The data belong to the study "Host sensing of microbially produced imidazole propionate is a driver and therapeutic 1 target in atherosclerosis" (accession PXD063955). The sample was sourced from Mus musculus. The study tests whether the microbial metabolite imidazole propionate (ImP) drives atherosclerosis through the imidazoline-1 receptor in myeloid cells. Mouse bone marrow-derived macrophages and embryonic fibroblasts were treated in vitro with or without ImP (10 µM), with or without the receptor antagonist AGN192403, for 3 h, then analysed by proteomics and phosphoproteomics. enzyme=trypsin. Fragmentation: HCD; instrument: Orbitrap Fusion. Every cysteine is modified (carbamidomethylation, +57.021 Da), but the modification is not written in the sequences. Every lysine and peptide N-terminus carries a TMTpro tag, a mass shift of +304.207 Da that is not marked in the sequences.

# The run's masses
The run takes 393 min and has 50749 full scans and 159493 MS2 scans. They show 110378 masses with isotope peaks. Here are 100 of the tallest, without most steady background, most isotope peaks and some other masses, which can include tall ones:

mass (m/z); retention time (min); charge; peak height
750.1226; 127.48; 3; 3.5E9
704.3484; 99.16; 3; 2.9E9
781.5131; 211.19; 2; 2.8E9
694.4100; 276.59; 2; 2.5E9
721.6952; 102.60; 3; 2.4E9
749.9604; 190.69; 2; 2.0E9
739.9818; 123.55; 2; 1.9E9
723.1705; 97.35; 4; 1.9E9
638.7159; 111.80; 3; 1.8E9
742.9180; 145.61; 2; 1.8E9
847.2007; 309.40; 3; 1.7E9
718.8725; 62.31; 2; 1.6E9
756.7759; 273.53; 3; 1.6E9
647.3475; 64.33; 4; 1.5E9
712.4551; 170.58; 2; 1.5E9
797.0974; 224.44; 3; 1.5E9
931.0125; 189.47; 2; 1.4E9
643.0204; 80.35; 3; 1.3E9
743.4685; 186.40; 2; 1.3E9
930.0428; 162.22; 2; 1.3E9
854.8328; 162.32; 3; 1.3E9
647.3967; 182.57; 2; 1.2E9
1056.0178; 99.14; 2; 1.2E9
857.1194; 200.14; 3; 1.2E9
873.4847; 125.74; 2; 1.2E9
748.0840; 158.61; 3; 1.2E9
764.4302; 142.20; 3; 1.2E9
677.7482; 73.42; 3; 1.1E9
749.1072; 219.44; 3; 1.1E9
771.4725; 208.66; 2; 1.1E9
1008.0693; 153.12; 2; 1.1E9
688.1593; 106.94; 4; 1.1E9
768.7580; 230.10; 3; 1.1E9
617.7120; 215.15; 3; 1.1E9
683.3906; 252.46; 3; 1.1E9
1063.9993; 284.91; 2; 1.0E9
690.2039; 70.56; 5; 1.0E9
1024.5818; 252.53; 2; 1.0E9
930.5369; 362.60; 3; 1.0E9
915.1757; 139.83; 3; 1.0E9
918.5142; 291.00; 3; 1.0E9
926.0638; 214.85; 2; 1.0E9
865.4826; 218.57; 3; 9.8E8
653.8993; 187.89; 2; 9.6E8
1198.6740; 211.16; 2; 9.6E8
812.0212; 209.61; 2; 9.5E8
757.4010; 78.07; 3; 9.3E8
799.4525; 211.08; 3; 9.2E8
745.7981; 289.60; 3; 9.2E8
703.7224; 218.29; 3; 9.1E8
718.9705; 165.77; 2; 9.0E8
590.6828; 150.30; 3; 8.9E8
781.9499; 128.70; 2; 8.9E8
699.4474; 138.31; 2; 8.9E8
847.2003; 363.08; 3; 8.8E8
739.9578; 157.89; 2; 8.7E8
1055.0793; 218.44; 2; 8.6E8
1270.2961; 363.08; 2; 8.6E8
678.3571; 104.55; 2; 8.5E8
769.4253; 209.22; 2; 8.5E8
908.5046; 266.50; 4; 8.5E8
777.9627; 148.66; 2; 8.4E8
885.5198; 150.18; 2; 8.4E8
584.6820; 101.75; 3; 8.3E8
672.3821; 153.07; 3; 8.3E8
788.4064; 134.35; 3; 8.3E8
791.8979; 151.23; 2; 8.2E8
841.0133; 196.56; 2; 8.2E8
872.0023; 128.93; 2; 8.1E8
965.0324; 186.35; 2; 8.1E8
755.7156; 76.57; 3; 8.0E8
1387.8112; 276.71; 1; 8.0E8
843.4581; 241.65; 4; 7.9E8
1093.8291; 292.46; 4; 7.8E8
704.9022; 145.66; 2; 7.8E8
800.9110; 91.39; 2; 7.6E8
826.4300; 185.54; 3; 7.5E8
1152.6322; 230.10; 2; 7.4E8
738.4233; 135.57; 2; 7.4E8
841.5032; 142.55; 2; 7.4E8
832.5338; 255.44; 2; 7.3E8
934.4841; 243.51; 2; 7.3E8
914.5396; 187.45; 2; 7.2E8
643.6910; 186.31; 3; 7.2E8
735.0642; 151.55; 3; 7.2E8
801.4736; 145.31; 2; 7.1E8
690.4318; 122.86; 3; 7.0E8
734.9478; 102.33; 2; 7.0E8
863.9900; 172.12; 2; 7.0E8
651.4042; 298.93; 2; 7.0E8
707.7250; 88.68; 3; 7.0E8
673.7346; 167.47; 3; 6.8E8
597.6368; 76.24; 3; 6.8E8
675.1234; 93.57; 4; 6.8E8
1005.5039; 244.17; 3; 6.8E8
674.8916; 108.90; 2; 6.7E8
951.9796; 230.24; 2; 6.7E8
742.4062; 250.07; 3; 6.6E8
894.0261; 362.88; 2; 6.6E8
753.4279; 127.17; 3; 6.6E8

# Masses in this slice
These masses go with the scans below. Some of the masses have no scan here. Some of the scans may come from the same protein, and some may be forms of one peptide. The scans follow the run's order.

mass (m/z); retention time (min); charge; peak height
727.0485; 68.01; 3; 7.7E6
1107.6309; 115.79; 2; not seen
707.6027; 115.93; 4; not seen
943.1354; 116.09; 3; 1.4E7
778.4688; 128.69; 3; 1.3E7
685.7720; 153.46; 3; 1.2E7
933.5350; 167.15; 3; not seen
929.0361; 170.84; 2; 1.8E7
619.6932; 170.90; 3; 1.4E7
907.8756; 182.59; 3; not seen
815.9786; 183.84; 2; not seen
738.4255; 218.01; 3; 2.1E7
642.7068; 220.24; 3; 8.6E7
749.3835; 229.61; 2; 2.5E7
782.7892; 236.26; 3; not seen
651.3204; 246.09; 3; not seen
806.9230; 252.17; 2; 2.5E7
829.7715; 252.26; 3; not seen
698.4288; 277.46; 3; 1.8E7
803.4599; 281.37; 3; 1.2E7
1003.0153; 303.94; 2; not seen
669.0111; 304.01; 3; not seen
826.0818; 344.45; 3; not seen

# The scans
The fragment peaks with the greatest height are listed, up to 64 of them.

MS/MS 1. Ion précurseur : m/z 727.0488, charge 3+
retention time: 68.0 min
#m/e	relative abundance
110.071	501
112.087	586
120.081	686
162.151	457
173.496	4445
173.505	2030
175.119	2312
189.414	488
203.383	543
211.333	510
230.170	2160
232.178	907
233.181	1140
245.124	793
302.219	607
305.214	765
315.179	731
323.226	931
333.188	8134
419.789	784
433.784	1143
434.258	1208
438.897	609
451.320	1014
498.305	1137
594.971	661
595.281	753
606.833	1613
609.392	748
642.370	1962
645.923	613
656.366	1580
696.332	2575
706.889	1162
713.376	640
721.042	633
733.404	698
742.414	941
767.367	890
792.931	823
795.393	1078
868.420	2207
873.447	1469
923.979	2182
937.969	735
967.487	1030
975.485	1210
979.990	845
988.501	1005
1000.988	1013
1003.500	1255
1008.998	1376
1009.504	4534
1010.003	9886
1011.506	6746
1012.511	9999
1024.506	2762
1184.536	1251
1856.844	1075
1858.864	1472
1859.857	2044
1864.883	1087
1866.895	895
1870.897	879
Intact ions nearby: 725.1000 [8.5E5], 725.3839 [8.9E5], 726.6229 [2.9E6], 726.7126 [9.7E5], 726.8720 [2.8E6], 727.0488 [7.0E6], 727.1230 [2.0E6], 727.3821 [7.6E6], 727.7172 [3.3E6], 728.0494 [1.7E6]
Peak labels: immonium R-NH3 = 112.087; immonium F = 120.081; y1 = 175.119; y2-NH3 = 245.124; whole tag = 305.214; y3-H2O = 315.179; y3 = 333.188; b2++ = 433.784; b1 = 434.258; b3++ = 498.305; y5 = 595.281; b5++ = 606.833; b6++ = 656.366; y6 = 696.332; b7++ = 706.889; prec-H2O+++ = 721.042; b8-H2O++ = 733.404; b8++ = 742.414; y7 = 767.367; b9++ = 792.931; y8 = 868.420; y13++ = 873.447; b11++ = 923.979; y9 = 967.487; y10 = 1024.506; y11 = 1184.536
Possible peptides:
1. EKECGVTATFDASR: 0.99
From: Protein numb homolog (Numb, Q9QZS3)

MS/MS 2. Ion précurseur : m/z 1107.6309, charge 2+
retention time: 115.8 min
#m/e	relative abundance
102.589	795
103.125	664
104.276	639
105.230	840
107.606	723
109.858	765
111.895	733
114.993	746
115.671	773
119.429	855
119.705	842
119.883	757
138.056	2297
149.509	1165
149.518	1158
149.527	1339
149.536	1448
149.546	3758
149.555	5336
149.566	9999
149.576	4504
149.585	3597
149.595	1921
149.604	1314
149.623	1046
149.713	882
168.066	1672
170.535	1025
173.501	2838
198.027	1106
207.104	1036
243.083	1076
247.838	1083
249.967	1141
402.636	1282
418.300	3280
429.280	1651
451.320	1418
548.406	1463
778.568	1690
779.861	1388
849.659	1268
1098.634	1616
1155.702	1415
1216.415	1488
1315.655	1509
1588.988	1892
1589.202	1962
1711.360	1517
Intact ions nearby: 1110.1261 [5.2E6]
Peak labels: nothing assigned
Possible peptides: none found

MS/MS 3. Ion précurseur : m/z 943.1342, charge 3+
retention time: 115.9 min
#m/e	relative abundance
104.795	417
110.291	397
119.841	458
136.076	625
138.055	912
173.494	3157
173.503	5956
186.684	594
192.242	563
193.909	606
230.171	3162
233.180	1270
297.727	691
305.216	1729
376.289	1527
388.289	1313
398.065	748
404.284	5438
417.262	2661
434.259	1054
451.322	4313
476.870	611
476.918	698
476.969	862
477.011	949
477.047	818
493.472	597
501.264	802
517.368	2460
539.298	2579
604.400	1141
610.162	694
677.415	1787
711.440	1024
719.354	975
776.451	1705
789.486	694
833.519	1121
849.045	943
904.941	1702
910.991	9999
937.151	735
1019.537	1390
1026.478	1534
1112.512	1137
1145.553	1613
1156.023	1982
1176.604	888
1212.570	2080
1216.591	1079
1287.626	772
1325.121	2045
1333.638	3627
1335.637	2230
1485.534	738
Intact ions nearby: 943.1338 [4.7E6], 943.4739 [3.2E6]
Peak labels: whole tag = 305.216; a1 = 376.289; b1 = 404.284; y4++ = 417.262; y1 = 451.322; b2 = 517.368; y6++ = 539.298; b3 = 604.400; y3 = 677.415; y9++ = 719.354; b5 = 776.451; y4 = 833.519; y12++ = 904.941; b7 = 1019.537; y14++ = 1026.478; y16++ = 1112.512; y17++ = 1156.023; y18++ = 1212.570
Possible peptides:
1. VISGDQDLEENMDEDRPEK: 0.99
From: NudC domain-containing protein 1 (Nudcd1, Q6PIP5)

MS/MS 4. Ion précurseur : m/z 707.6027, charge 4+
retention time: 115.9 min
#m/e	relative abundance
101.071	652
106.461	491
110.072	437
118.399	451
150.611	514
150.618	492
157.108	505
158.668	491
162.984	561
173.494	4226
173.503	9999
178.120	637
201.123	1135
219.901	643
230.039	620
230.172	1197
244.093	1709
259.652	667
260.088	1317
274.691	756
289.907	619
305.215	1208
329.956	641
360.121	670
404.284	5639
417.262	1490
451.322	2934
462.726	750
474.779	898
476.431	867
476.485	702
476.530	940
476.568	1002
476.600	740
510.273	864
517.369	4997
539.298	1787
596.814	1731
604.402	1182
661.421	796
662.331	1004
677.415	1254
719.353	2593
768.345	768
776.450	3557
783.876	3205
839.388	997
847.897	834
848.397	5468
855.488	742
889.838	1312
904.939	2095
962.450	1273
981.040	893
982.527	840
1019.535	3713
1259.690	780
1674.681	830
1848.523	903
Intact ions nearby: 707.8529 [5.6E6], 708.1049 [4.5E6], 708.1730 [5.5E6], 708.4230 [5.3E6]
The same neutral mass as scan 3, in a different charge state and at about the same time. Recurring here: scan 3's b5, b7, y1, y3, y4++, y6++, y9++ and y12++.
Peak labels: immonium Q = 101.071; int(IS) = 201.123; int(DQ) = 244.093; int(SGD) = 260.088; whole tag = 305.215; b1 = 404.284; y4++ = 417.262; y1 = 451.322; y5++ = 474.779; b2 = 517.369; y6++ = 539.298; y7++ = 596.814; b3 = 604.402; b4 = 661.421; y8++ = 662.331; y3 = 677.415; y9++ = 719.353; b5 = 776.450; y10++ = 783.876; y11-H2O++ = 839.388; y11++ = 848.397; y12++ = 904.939; y13++ = 962.450; b7 = 1019.535
Possible peptides:
1. VISGDQDLEENMDEDRPEK: 0.99
From: NudC domain-containing protein 1 (Nudcd1, Q6PIP5)

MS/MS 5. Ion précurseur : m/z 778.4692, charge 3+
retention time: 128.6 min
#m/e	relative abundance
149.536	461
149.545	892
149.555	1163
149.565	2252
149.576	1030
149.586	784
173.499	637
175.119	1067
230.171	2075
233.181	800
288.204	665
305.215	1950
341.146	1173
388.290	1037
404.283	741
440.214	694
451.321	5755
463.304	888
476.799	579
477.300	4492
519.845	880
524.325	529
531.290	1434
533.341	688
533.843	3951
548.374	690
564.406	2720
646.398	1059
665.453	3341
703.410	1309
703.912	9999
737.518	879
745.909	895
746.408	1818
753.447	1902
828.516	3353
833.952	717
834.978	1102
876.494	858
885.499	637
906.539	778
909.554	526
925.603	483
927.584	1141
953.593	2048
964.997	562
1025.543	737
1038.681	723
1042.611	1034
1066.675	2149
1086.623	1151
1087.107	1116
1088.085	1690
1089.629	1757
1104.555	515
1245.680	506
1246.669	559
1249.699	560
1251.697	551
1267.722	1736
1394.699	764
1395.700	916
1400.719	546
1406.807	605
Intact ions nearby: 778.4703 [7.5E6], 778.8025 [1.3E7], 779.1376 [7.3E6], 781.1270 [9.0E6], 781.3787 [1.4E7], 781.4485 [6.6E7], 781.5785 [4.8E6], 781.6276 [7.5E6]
Peak labels: whole tag = 305.215; int(PQD) = 341.146; int(PQDV) = 440.214; y1 = 451.321; b3++ = 477.300; b4++ = 533.843; y2 = 564.406; b6++ = 646.398; y3 = 665.453; b7++ = 703.912; b1 = 737.518; b8++ = 753.447; y4 = 828.516; b9++ = 834.978; b10-H2O++ = 876.494; b10++ = 885.499; a3 = 925.603; y5 = 927.584; b3 = 953.593; a4 = 1038.681; y6 = 1042.611; b4 = 1066.675; y8 = 1267.722; b7 = 1406.807
Possible peptides:
1. KSELPQDVYTIK: 0.99
From: Serine/threonine-protein phosphatase 2A 56 kDa regulatory subunit (Ppp2r5d, Q7TNL5)

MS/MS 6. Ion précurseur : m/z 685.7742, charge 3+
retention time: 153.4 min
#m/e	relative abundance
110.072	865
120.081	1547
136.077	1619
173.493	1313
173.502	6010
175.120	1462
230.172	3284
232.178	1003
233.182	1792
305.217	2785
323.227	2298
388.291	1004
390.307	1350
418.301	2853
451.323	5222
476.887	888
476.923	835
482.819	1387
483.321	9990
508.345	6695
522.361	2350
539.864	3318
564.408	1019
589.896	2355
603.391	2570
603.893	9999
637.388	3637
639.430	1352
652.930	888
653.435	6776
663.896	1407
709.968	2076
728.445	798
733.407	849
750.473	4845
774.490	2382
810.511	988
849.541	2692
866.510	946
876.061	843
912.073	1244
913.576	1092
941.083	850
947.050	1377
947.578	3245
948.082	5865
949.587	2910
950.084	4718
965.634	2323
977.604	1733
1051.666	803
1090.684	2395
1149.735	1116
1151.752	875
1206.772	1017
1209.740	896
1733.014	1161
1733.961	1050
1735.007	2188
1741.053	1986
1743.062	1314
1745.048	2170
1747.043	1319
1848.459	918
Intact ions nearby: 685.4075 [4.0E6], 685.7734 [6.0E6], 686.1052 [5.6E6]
Peak labels: whole tag = 305.217; a1 = 390.307; b1 = 418.301; y1 = 451.323; b3++ = 483.321; y2 = 508.345; b4++ = 539.864; b5++ = 603.893; y3 = 637.388; b7++ = 709.968; y4 = 750.473; b8++ = 774.490; y9-H2O++ = 810.511; y5 = 849.541; b3 = 965.634; y6 = 977.604; y7 = 1090.684; b5 = 1206.772
Possible peptides:
1. LKDIQVLEGK: 0.99
From: NudC domain-containing protein 1 (Nudcd1, Q6PIP5)

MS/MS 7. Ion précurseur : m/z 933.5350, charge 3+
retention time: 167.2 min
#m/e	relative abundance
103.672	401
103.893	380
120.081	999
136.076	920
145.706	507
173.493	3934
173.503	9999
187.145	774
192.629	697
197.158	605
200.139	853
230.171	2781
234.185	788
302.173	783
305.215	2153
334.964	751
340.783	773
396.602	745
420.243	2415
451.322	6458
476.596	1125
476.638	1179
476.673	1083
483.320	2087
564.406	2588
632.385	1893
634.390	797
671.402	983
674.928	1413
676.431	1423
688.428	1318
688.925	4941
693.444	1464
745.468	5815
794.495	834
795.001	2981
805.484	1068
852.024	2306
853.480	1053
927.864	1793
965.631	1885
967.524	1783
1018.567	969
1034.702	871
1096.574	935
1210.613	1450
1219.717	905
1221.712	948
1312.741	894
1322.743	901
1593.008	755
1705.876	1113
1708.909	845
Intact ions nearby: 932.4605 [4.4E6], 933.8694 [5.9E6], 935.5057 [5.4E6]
Peak labels: whole tag = 305.215; b1 = 420.243; y1 = 451.322; b3++ = 483.320; y2 = 564.406; b6++ = 632.385; b7++ = 688.925; y3 = 693.444; b8++ = 745.468; b9++ = 795.001; b10++ = 852.024; y4 = 853.480; prec-NH3+++ = 927.864; b3 = 965.631; y5 = 967.524; y6 = 1096.574; y7 = 1210.613
Possible peptides:
1. DLKPSNLLVNENCELK: 0.99
From: Mitogen-activated protein kinase 7 (Mapk7, Q9WVS8)

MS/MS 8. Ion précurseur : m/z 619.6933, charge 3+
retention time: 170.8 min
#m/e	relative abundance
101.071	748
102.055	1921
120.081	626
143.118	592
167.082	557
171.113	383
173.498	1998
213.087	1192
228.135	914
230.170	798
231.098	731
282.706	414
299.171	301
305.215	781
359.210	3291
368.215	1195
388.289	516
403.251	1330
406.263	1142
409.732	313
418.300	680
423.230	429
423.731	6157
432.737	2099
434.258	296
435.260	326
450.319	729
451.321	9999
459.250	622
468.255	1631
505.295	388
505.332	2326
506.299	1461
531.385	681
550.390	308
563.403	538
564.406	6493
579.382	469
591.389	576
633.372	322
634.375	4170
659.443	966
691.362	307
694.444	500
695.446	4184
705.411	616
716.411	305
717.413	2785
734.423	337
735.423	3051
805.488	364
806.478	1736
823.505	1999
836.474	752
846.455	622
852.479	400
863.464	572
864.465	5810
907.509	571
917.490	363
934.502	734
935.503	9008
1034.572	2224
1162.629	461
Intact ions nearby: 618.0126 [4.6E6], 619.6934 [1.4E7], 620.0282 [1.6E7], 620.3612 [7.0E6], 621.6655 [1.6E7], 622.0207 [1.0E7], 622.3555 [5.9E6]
Peak labels: immonium Q = 101.071; immonium E = 102.055; int(AV-CO) = 143.118; int(AV) = 171.113; int(ET-H2O) = 213.087; int(VQ) = 228.135; int(ET) = 231.098; y2++ = 282.706; int(AVQ) = 299.171; whole tag = 305.215; b1 = 406.263; y1 = 451.321; b2 = 505.332; y2 = 564.406; b3 = 634.375; y3 = 695.446; b4-H2O = 717.413; b4 = 735.423; y4-NH3 = 806.478; y4 = 823.505; a5 = 836.474; b5-H2O = 846.455; b5 = 864.465; a6 = 907.509; b6-H2O = 917.490; b6 = 935.503; b7 = 1034.572; b8 = 1162.629
Possible peptides:
1. TVETEAVQMLK: 0.99
From: Serine/threonine-protein phosphatase 2A 56 kDa regulatory subunit (Ppp2r5d, Q7TNL5)

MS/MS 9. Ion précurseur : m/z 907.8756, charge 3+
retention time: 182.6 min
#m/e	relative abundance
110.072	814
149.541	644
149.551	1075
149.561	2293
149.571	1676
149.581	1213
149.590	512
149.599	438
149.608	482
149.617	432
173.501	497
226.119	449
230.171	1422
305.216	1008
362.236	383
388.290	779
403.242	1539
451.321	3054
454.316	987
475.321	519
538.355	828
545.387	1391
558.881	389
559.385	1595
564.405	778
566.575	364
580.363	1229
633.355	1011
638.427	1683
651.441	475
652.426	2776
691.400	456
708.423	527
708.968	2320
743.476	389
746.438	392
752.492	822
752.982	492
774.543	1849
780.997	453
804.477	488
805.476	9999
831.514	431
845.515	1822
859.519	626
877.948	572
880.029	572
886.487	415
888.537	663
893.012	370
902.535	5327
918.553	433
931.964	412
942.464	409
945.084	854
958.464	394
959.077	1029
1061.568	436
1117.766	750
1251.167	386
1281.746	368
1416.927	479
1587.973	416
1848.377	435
Peak labels: int(PQ) = 226.119; whole tag = 305.216; b1 = 362.236; y4++ = 403.242; y1 = 451.321; b3++ = 454.316; b2 = 475.321; b5++ = 559.385; y2 = 580.363; b6++ = 652.426; y3-NH3 = 691.400; y3 = 708.423; b7++ = 708.968; b8-H2O++ = 743.476; b9++ = 780.997; y4 = 805.476; b10++ = 845.515; b11++ = 902.535; y5 = 918.553; b12++ = 959.077; b5 = 1117.766; b7 = 1416.927
Possible peptides:
1. GIKPIWISGENIPQEK: 0.99
From: Programmed cell death protein 2 (Pdcd2, P46718)
Likely also present: NVDLLSDM[Oxidation]VQEHDEPILK/3 at m/z 907.15, with y2 = 564.405; b3 = 633.355; b4 = 746.438; y4 = 774.543; b5 = 859.519

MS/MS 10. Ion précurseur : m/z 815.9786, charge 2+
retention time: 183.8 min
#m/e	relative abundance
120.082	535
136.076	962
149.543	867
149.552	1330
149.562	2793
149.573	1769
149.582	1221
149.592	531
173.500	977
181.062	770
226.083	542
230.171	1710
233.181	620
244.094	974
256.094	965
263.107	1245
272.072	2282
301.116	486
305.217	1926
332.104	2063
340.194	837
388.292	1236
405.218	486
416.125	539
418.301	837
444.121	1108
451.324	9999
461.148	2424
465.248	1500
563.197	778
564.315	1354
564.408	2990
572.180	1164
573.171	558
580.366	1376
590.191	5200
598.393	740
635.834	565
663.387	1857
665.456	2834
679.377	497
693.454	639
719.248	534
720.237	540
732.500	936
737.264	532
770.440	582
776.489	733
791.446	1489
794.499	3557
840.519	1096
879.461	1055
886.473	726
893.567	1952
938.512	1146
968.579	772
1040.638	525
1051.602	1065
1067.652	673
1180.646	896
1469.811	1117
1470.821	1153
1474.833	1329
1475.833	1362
Peak labels: immonium F = 120.082; whole tag = 305.217; y1 = 451.324; b1 = 465.248; b2 = 564.315; y2 = 580.366; b3 = 663.387; y3 = 693.454; b4 = 791.446; y4 = 840.519; b5 = 938.512; y5 = 968.579; b6 = 1051.602; y6 = 1067.652; b7 = 1180.646
Possible peptides:
1. CVVQFLEK: 0.99
From: Serine/threonine-protein phosphatase 2A 56 kDa regulatory subunit (Ppp2r5d, Q7TNL5) (or a close relative)

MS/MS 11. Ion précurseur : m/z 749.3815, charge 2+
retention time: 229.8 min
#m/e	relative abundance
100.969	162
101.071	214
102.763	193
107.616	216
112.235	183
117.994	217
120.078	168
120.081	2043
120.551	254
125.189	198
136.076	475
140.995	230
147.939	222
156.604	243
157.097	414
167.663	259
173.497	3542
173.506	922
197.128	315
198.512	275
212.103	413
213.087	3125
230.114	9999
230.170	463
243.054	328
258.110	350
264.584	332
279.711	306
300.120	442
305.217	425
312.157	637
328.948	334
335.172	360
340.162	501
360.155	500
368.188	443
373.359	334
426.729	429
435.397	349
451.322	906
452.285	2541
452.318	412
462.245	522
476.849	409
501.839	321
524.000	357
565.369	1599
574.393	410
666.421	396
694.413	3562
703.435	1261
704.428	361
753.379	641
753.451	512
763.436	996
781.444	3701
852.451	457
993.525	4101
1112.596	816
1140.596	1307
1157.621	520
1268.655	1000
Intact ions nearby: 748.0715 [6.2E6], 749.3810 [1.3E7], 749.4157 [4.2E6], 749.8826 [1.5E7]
Peak labels: immonium Q = 101.071; immonium F = 120.081; y2-H2O = 212.103; y2-NH3 = 213.087; y2 = 230.114; int(SPD) = 300.120; whole tag = 305.217; y3-H2O = 340.162; int(PDF) = 360.155; b1 = 452.285; b2 = 565.369; a3 = 666.421; b3 = 694.413; a4 = 753.451; b4-H2O = 763.436; b4 = 781.444; b6 = 993.525; a7 = 1112.596; b7 = 1140.596; b8 = 1268.655
Possible peptides:
1. FLESPDFQPN: 0.99
From: Serine/threonine-protein phosphatase 2A 56 kDa regulatory subunit (Ppp2r5d, Q7TNL5)

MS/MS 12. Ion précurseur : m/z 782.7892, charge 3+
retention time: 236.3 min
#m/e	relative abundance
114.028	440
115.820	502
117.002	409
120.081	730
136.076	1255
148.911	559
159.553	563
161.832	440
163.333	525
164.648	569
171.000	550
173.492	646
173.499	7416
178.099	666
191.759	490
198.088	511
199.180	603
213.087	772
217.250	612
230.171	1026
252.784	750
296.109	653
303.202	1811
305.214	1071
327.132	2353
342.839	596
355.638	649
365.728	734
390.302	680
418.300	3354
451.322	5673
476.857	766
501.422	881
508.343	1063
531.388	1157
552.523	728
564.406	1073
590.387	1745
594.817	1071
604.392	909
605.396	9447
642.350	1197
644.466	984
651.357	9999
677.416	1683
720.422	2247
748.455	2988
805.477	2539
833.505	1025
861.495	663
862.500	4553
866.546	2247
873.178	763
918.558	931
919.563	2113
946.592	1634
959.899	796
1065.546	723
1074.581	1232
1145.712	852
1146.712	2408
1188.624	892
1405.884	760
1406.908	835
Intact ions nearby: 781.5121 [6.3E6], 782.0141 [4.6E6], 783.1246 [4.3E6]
Peak labels: y3++ = 303.202; whole tag = 305.214; int(PDN) = 327.132; y1 = 451.322; y2 = 508.343; b3 = 590.387; y3 = 605.396; b4 = 677.416; y4 = 720.422; b5 = 748.455; b6 = 805.477; y5 = 833.505; b7 = 862.500; y6 = 946.592; b9 = 1074.581; b10 = 1188.624
Possible peptides:
1. TLASAGGPDNLVLLDPGK: 0.98
From: Alpha-adducin (Add1, Q9QYC0)

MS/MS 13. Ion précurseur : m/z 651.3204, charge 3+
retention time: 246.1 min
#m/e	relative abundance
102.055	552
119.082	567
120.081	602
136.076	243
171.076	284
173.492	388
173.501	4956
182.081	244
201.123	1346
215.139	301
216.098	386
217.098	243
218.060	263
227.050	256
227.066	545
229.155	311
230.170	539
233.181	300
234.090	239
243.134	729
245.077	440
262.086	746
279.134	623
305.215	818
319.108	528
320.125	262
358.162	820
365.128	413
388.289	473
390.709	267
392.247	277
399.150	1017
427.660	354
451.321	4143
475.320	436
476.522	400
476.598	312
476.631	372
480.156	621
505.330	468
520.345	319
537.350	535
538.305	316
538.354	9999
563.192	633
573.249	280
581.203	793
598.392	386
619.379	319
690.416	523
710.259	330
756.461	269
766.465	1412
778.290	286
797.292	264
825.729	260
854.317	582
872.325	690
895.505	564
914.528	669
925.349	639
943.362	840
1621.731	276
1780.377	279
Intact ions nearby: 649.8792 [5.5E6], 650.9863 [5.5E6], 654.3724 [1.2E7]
Peak labels: nothing assigned
Possible peptides: unidentified

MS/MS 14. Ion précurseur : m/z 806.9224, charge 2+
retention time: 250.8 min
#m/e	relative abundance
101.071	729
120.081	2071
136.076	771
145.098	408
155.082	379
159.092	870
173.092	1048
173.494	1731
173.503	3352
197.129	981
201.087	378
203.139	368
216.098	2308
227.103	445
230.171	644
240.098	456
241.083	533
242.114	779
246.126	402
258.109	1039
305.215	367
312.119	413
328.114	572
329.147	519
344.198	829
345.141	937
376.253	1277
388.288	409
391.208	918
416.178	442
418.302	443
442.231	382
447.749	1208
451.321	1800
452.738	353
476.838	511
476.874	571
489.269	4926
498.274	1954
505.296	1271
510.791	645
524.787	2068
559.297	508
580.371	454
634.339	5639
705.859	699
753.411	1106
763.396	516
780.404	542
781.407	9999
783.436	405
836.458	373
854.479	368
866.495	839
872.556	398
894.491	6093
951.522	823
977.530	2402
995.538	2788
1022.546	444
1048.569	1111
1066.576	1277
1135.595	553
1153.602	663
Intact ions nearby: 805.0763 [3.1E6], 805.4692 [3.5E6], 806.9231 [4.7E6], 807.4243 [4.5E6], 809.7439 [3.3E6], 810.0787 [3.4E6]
Peak labels: immonium Q = 101.071; immonium F = 120.081; int(TA-CO) = 145.098; int(TA-H2O) = 155.082; int(TA) = 173.092; int(EA) = 201.087; y2 = 203.139; int(SQ) = 216.098; int(QE-H2O) = 240.098; int(QE) = 258.109; whole tag = 305.215; int(QEA) = 329.147; int(SQE) = 345.141; b1 = 376.253; int(ASQE) = 416.178; y4-H2O = 442.231; b2 = 505.296; b3 = 634.339; a4 = 753.411; b4-H2O = 763.396; b4 = 781.407; a5 = 866.495; b5 = 894.491; b6-H2O = 977.530; b6 = 995.538; b7-H2O = 1048.569; b7 = 1066.576; b8-H2O = 1135.595; b8 = 1153.602
Possible peptides:
1. AEEFLTASQEAL: 0.99
From: Serine/threonine-protein phosphatase 2A 56 kDa regulatory subunit (Ppp2r5d, Q7TNL5)

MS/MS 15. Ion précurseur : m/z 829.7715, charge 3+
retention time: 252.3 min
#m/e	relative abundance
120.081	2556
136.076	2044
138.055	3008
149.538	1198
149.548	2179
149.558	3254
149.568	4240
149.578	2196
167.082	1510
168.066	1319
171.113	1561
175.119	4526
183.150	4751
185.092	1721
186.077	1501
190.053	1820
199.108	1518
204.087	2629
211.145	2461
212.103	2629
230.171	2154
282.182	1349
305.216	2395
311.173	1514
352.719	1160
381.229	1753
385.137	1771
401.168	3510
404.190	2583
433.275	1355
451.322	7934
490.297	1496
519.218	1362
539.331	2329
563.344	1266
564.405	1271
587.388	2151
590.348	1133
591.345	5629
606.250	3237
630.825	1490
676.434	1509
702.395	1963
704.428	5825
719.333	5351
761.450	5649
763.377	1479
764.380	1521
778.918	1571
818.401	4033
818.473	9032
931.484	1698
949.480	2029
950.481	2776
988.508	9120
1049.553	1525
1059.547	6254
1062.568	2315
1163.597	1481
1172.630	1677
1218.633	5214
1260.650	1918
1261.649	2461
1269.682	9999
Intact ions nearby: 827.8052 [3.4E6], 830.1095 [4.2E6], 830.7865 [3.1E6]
Peak labels: int(PS-H2O) = 167.082; int(LG) = 171.113; y1 = 175.119; int(PL-CO) = 183.150; int(PS) = 185.092; int(PL) = 211.145; int(GGP) = 212.103; int(PLA) = 282.182; whole tag = 305.216; int(PSTD) = 401.168; y3 = 404.190; b2 = 433.275; b3 = 490.297; y4 = 519.218; b4 = 591.345; y5 = 606.250; a5 = 676.434; b5 = 704.428; y6 = 719.333; b6 = 761.450; y7 = 818.401; b7 = 818.473; y8 = 931.484; y9 = 988.508; y10 = 1059.547; y11 = 1172.630; b11 = 1218.633; y12 = 1269.682
Possible peptides:
1. GAGTLGGPSTDPLAGLVLSDNDR: 0.99
From: Mitogen-activated protein kinase 7 (Mapk7, Q9WVS8)

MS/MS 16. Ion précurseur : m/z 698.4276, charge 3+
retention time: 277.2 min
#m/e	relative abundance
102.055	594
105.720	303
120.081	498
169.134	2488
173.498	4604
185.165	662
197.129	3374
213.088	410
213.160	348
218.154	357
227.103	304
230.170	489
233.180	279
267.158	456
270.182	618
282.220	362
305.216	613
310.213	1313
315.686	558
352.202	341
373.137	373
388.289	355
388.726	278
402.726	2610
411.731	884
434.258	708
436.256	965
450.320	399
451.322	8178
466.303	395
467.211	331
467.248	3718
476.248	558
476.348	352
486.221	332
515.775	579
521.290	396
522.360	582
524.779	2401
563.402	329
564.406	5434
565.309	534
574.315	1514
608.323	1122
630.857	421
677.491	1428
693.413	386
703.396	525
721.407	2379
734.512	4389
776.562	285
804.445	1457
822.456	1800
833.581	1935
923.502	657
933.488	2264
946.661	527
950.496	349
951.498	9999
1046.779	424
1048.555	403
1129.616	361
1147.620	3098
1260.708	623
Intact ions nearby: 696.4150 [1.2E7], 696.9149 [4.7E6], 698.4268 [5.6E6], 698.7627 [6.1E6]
Peak labels: immonium E = 102.055; int(PV-CO) = 169.134; int(VI-CO) = 185.165; int(PV) = 197.129; int(VI) = 213.160; int(EP) = 227.103; int(IVG) = 270.182; whole tag = 305.216; int(PVI) = 310.213; b1 = 434.258; y1 = 451.322; int(PVIVG) = 466.303; b2 = 521.290; y2 = 564.406; b3 = 608.323; y3 = 677.491; a4 = 693.413; b4-H2O = 703.396; b4 = 721.407; y4 = 734.512; b5-H2O = 804.445; b5 = 822.456; y5 = 833.581; a6 = 923.502; b6-H2O = 933.488; y6 = 946.661; b6 = 951.498; b7 = 1048.555; b8-H2O = 1129.616; b8 = 1147.620; b9 = 1260.708
Possible peptides:
1. ESSLTEPVIVGLLK: 0.99
From: Serine/threonine-protein phosphatase 2A 56 kDa regulatory subunit (Ppp2r5d, Q7TNL5)

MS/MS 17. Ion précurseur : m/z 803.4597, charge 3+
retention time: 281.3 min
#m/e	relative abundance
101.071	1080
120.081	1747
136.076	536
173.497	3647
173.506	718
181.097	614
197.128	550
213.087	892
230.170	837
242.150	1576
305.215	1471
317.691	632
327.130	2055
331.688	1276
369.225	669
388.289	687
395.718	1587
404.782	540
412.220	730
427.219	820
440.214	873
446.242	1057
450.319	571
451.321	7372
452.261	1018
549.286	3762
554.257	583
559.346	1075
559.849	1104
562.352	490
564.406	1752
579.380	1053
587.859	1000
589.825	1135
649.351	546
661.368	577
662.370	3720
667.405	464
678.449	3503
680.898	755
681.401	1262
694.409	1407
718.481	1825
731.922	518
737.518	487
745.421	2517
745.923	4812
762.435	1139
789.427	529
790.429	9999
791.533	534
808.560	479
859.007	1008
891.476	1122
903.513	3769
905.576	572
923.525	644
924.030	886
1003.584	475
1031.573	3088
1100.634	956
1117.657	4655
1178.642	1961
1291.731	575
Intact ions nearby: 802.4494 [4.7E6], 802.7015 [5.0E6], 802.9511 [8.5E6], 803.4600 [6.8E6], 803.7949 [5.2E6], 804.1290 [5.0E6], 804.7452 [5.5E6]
Peak labels: immonium Q = 101.071; immonium F = 120.081; int(PD) = 213.087; int(IQ) = 242.150; whole tag = 305.215; int(PDN) = 327.130; int(LPDN) = 440.214; y1 = 451.321; b2 = 549.286; int(PDNIN) = 554.257; y2 = 564.406; b3 = 662.370; y3 = 678.449; y9-NH3++ = 680.898; a4 = 762.435; b4 = 790.429; y4 = 791.533; b5 = 903.513; y5 = 905.576; y6-NH3 = 1003.584; b6 = 1031.573; y7-NH3 = 1100.634; y7 = 1117.657; b7 = 1178.642; b8 = 1291.731
Possible peptides:
1. EDIQIQFLPDNINIK: 0.99
From: NudC domain-containing protein 1 (Nudcd1, Q6PIP5)

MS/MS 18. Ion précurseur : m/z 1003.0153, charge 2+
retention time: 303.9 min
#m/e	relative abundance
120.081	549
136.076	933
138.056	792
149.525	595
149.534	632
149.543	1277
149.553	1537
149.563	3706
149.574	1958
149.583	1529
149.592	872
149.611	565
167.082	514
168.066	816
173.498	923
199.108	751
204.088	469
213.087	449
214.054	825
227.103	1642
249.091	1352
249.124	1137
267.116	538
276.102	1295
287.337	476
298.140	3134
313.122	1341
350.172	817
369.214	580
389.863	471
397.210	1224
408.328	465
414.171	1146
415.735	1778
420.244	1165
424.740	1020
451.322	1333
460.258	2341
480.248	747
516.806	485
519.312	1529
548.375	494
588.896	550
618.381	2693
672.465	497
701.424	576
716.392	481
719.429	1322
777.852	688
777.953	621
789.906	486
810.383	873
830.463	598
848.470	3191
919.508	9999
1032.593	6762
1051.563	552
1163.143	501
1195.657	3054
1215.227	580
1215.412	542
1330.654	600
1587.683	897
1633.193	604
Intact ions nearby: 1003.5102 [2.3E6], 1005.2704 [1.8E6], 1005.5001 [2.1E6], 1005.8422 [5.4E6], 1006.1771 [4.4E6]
Peak labels: immonium F = 120.081; immonium Y = 136.076; int(PE-CO) = 199.108; int(PE) = 227.103; int(TM[Oxidation]) = 249.091; y2-CH4SO = 249.124; int(PEA) = 298.140; y2 = 313.122; y3-CH4SO = 350.172; int(PEAV) = 397.210; y3 = 414.171; b1 = 420.244; b2 = 519.312; b3 = 618.381; b4-H2O = 701.424; b4 = 719.429; b5-H2O = 830.463; b5 = 848.470; b6 = 919.508; b7 = 1032.593; b8 = 1195.657
Possible peptides:
1. DVVTEAIYPEAVTM[Oxidation]F: 0.99
From: Serine/threonine-protein phosphatase 2A 56 kDa regulatory subunit (Ppp2r5d, Q7TNL5)

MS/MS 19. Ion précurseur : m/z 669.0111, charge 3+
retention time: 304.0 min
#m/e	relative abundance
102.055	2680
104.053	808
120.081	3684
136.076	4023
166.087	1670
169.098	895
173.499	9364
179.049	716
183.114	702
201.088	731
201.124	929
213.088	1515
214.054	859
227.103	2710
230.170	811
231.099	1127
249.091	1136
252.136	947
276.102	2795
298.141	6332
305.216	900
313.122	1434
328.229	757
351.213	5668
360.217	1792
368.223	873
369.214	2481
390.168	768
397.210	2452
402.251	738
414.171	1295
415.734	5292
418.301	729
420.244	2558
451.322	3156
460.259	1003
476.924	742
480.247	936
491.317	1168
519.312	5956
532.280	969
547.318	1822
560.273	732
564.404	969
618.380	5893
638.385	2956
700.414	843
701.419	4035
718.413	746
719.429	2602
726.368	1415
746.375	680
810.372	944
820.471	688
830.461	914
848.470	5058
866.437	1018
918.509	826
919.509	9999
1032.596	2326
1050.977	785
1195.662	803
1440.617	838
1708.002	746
The same neutral mass as scan 18, at another charge and at about the same time. Shared peaks include scan 18's b3, b4, b5, b6, b7, b8, y2 and y3.
Peak labels: immonium E = 102.055; immonium M = 104.053; immonium F = 120.081; immonium Y = 136.076; y1 = 166.087; int(VT-H2O) = 183.114; int(EA) = 201.088; int(VT) = 201.124; int(TE-H2O) = 213.088; int(PE) = 227.103; int(TE) = 231.099; int(TM[Oxidation]) = 249.091; int(PEA) = 298.141; whole tag = 305.216; y2 = 313.122; int(YPE) = 390.168; int(PEAV) = 397.210; y3 = 414.171; b1 = 420.244; a2 = 491.317; b2 = 519.312; b3 = 618.380; b4-H2O = 701.419; b4 = 719.429; y7-CH4SO = 746.375; y7 = 810.372; a5 = 820.471; b5-H2O = 830.461; b5 = 848.470; b6 = 919.509; b7 = 1032.596; b8 = 1195.662
Possible peptides:
1. DVVTEAIYPEAVTM[Oxidation]F: 0.99
From: Serine/threonine-protein phosphatase 2A 56 kDa regulatory subunit (Ppp2r5d, Q7TNL5)

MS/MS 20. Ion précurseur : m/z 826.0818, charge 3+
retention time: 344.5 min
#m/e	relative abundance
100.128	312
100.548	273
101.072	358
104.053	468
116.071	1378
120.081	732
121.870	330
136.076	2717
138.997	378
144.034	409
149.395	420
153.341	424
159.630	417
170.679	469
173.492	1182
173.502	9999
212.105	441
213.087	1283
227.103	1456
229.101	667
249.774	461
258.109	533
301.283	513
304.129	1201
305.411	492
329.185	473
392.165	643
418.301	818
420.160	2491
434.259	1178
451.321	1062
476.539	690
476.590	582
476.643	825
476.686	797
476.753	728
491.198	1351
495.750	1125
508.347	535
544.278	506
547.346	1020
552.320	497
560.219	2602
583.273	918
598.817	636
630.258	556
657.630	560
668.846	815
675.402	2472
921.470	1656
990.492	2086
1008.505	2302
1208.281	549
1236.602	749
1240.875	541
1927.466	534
Peak labels: immonium Q = 101.072; immonium M = 104.053; y1 = 116.071; y2-H2O = 227.103; b1 = 434.259; b2 = 547.346; y5-H2O = 583.273; b3 = 675.402; b5 = 921.470; b6-H2O = 990.492; b6 = 1008.505; b8 = 1236.602
Possible peptides:
1. EIQMDSPMLLSDLPDLQEP selected as M+1: 0.90
From: Mitogen-activated protein kinase 7 (Mapk7, Q9WVS8)

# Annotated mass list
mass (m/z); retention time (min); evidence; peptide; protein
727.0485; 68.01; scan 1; EKECGVTATFDASR; Numb
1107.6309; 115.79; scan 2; unassigned; -
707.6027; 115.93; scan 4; VISGDQDLEENMDEDRPEK; Nudcd1
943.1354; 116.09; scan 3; VISGDQDLEENMDEDRPEK; Nudcd1
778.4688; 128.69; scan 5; KSELPQDVYTIK; Ppp2r5d
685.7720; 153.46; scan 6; LKDIQVLEGK; Nudcd1
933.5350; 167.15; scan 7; DLKPSNLLVNENCELK; Mapk7
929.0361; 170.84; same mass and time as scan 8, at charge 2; TVETEAVQMLK; Ppp2r5d
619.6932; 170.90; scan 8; TVETEAVQMLK; Ppp2r5d
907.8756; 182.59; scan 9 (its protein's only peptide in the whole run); GIKPIWISGENIPQEK; Pdcd2 (rests on one peptide)
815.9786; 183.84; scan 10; CVVQFLEK; Ppp2r5d (or a close relative)
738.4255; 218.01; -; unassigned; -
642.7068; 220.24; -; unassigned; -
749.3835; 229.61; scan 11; FLESPDFQPN; Ppp2r5d
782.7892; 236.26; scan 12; TLASAGGPDNLVLLDPGK; Add1
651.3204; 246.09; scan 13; unassigned; -
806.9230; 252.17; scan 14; AEEFLTASQEAL; Ppp2r5d
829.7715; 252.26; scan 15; GAGTLGGPSTDPLAGLVLSDNDR; Mapk7
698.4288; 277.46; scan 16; ESSLTEPVIVGLLK; Ppp2r5d
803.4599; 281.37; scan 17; EDIQIQFLPDNINIK; Nudcd1
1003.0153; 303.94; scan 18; DVVTEAIYPEAVTM[Oxidation]F; Ppp2r5d
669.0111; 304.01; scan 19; DVVTEAIYPEAVTM[Oxidation]F; Ppp2r5d
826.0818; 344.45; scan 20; EIQMDSPMLLSDLPDLQEP selected as M+1; Mapk7

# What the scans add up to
- Scans 3, 4, 6 and 17: 3 peptides of NudC domain-containing protein 1 (Nudcd1, Q6PIP5). These scans cover residues 252-270 and 299-323 of its 582 residues.
- Scans 5, 8, 10, 11, 14, 16, 18 and 19: 7 peptides of Serine/threonine-protein phosphatase 2A 56 kDa regulatory subunit (Ppp2r5d, Q7TNL5). These scans cover residues 154-168, 213-222, 339-360, 543-553, 565-576 and 584-595 of its 595 residues. 1 of the peptides could also come from a close relative.
- Scans 7, 15 and 20: 3 peptides of Mitogen-activated protein kinase 7 (Mapk7, Q9WVS8). These scans cover residues 182-197, 544-566 and 788-806 of its 806 residues.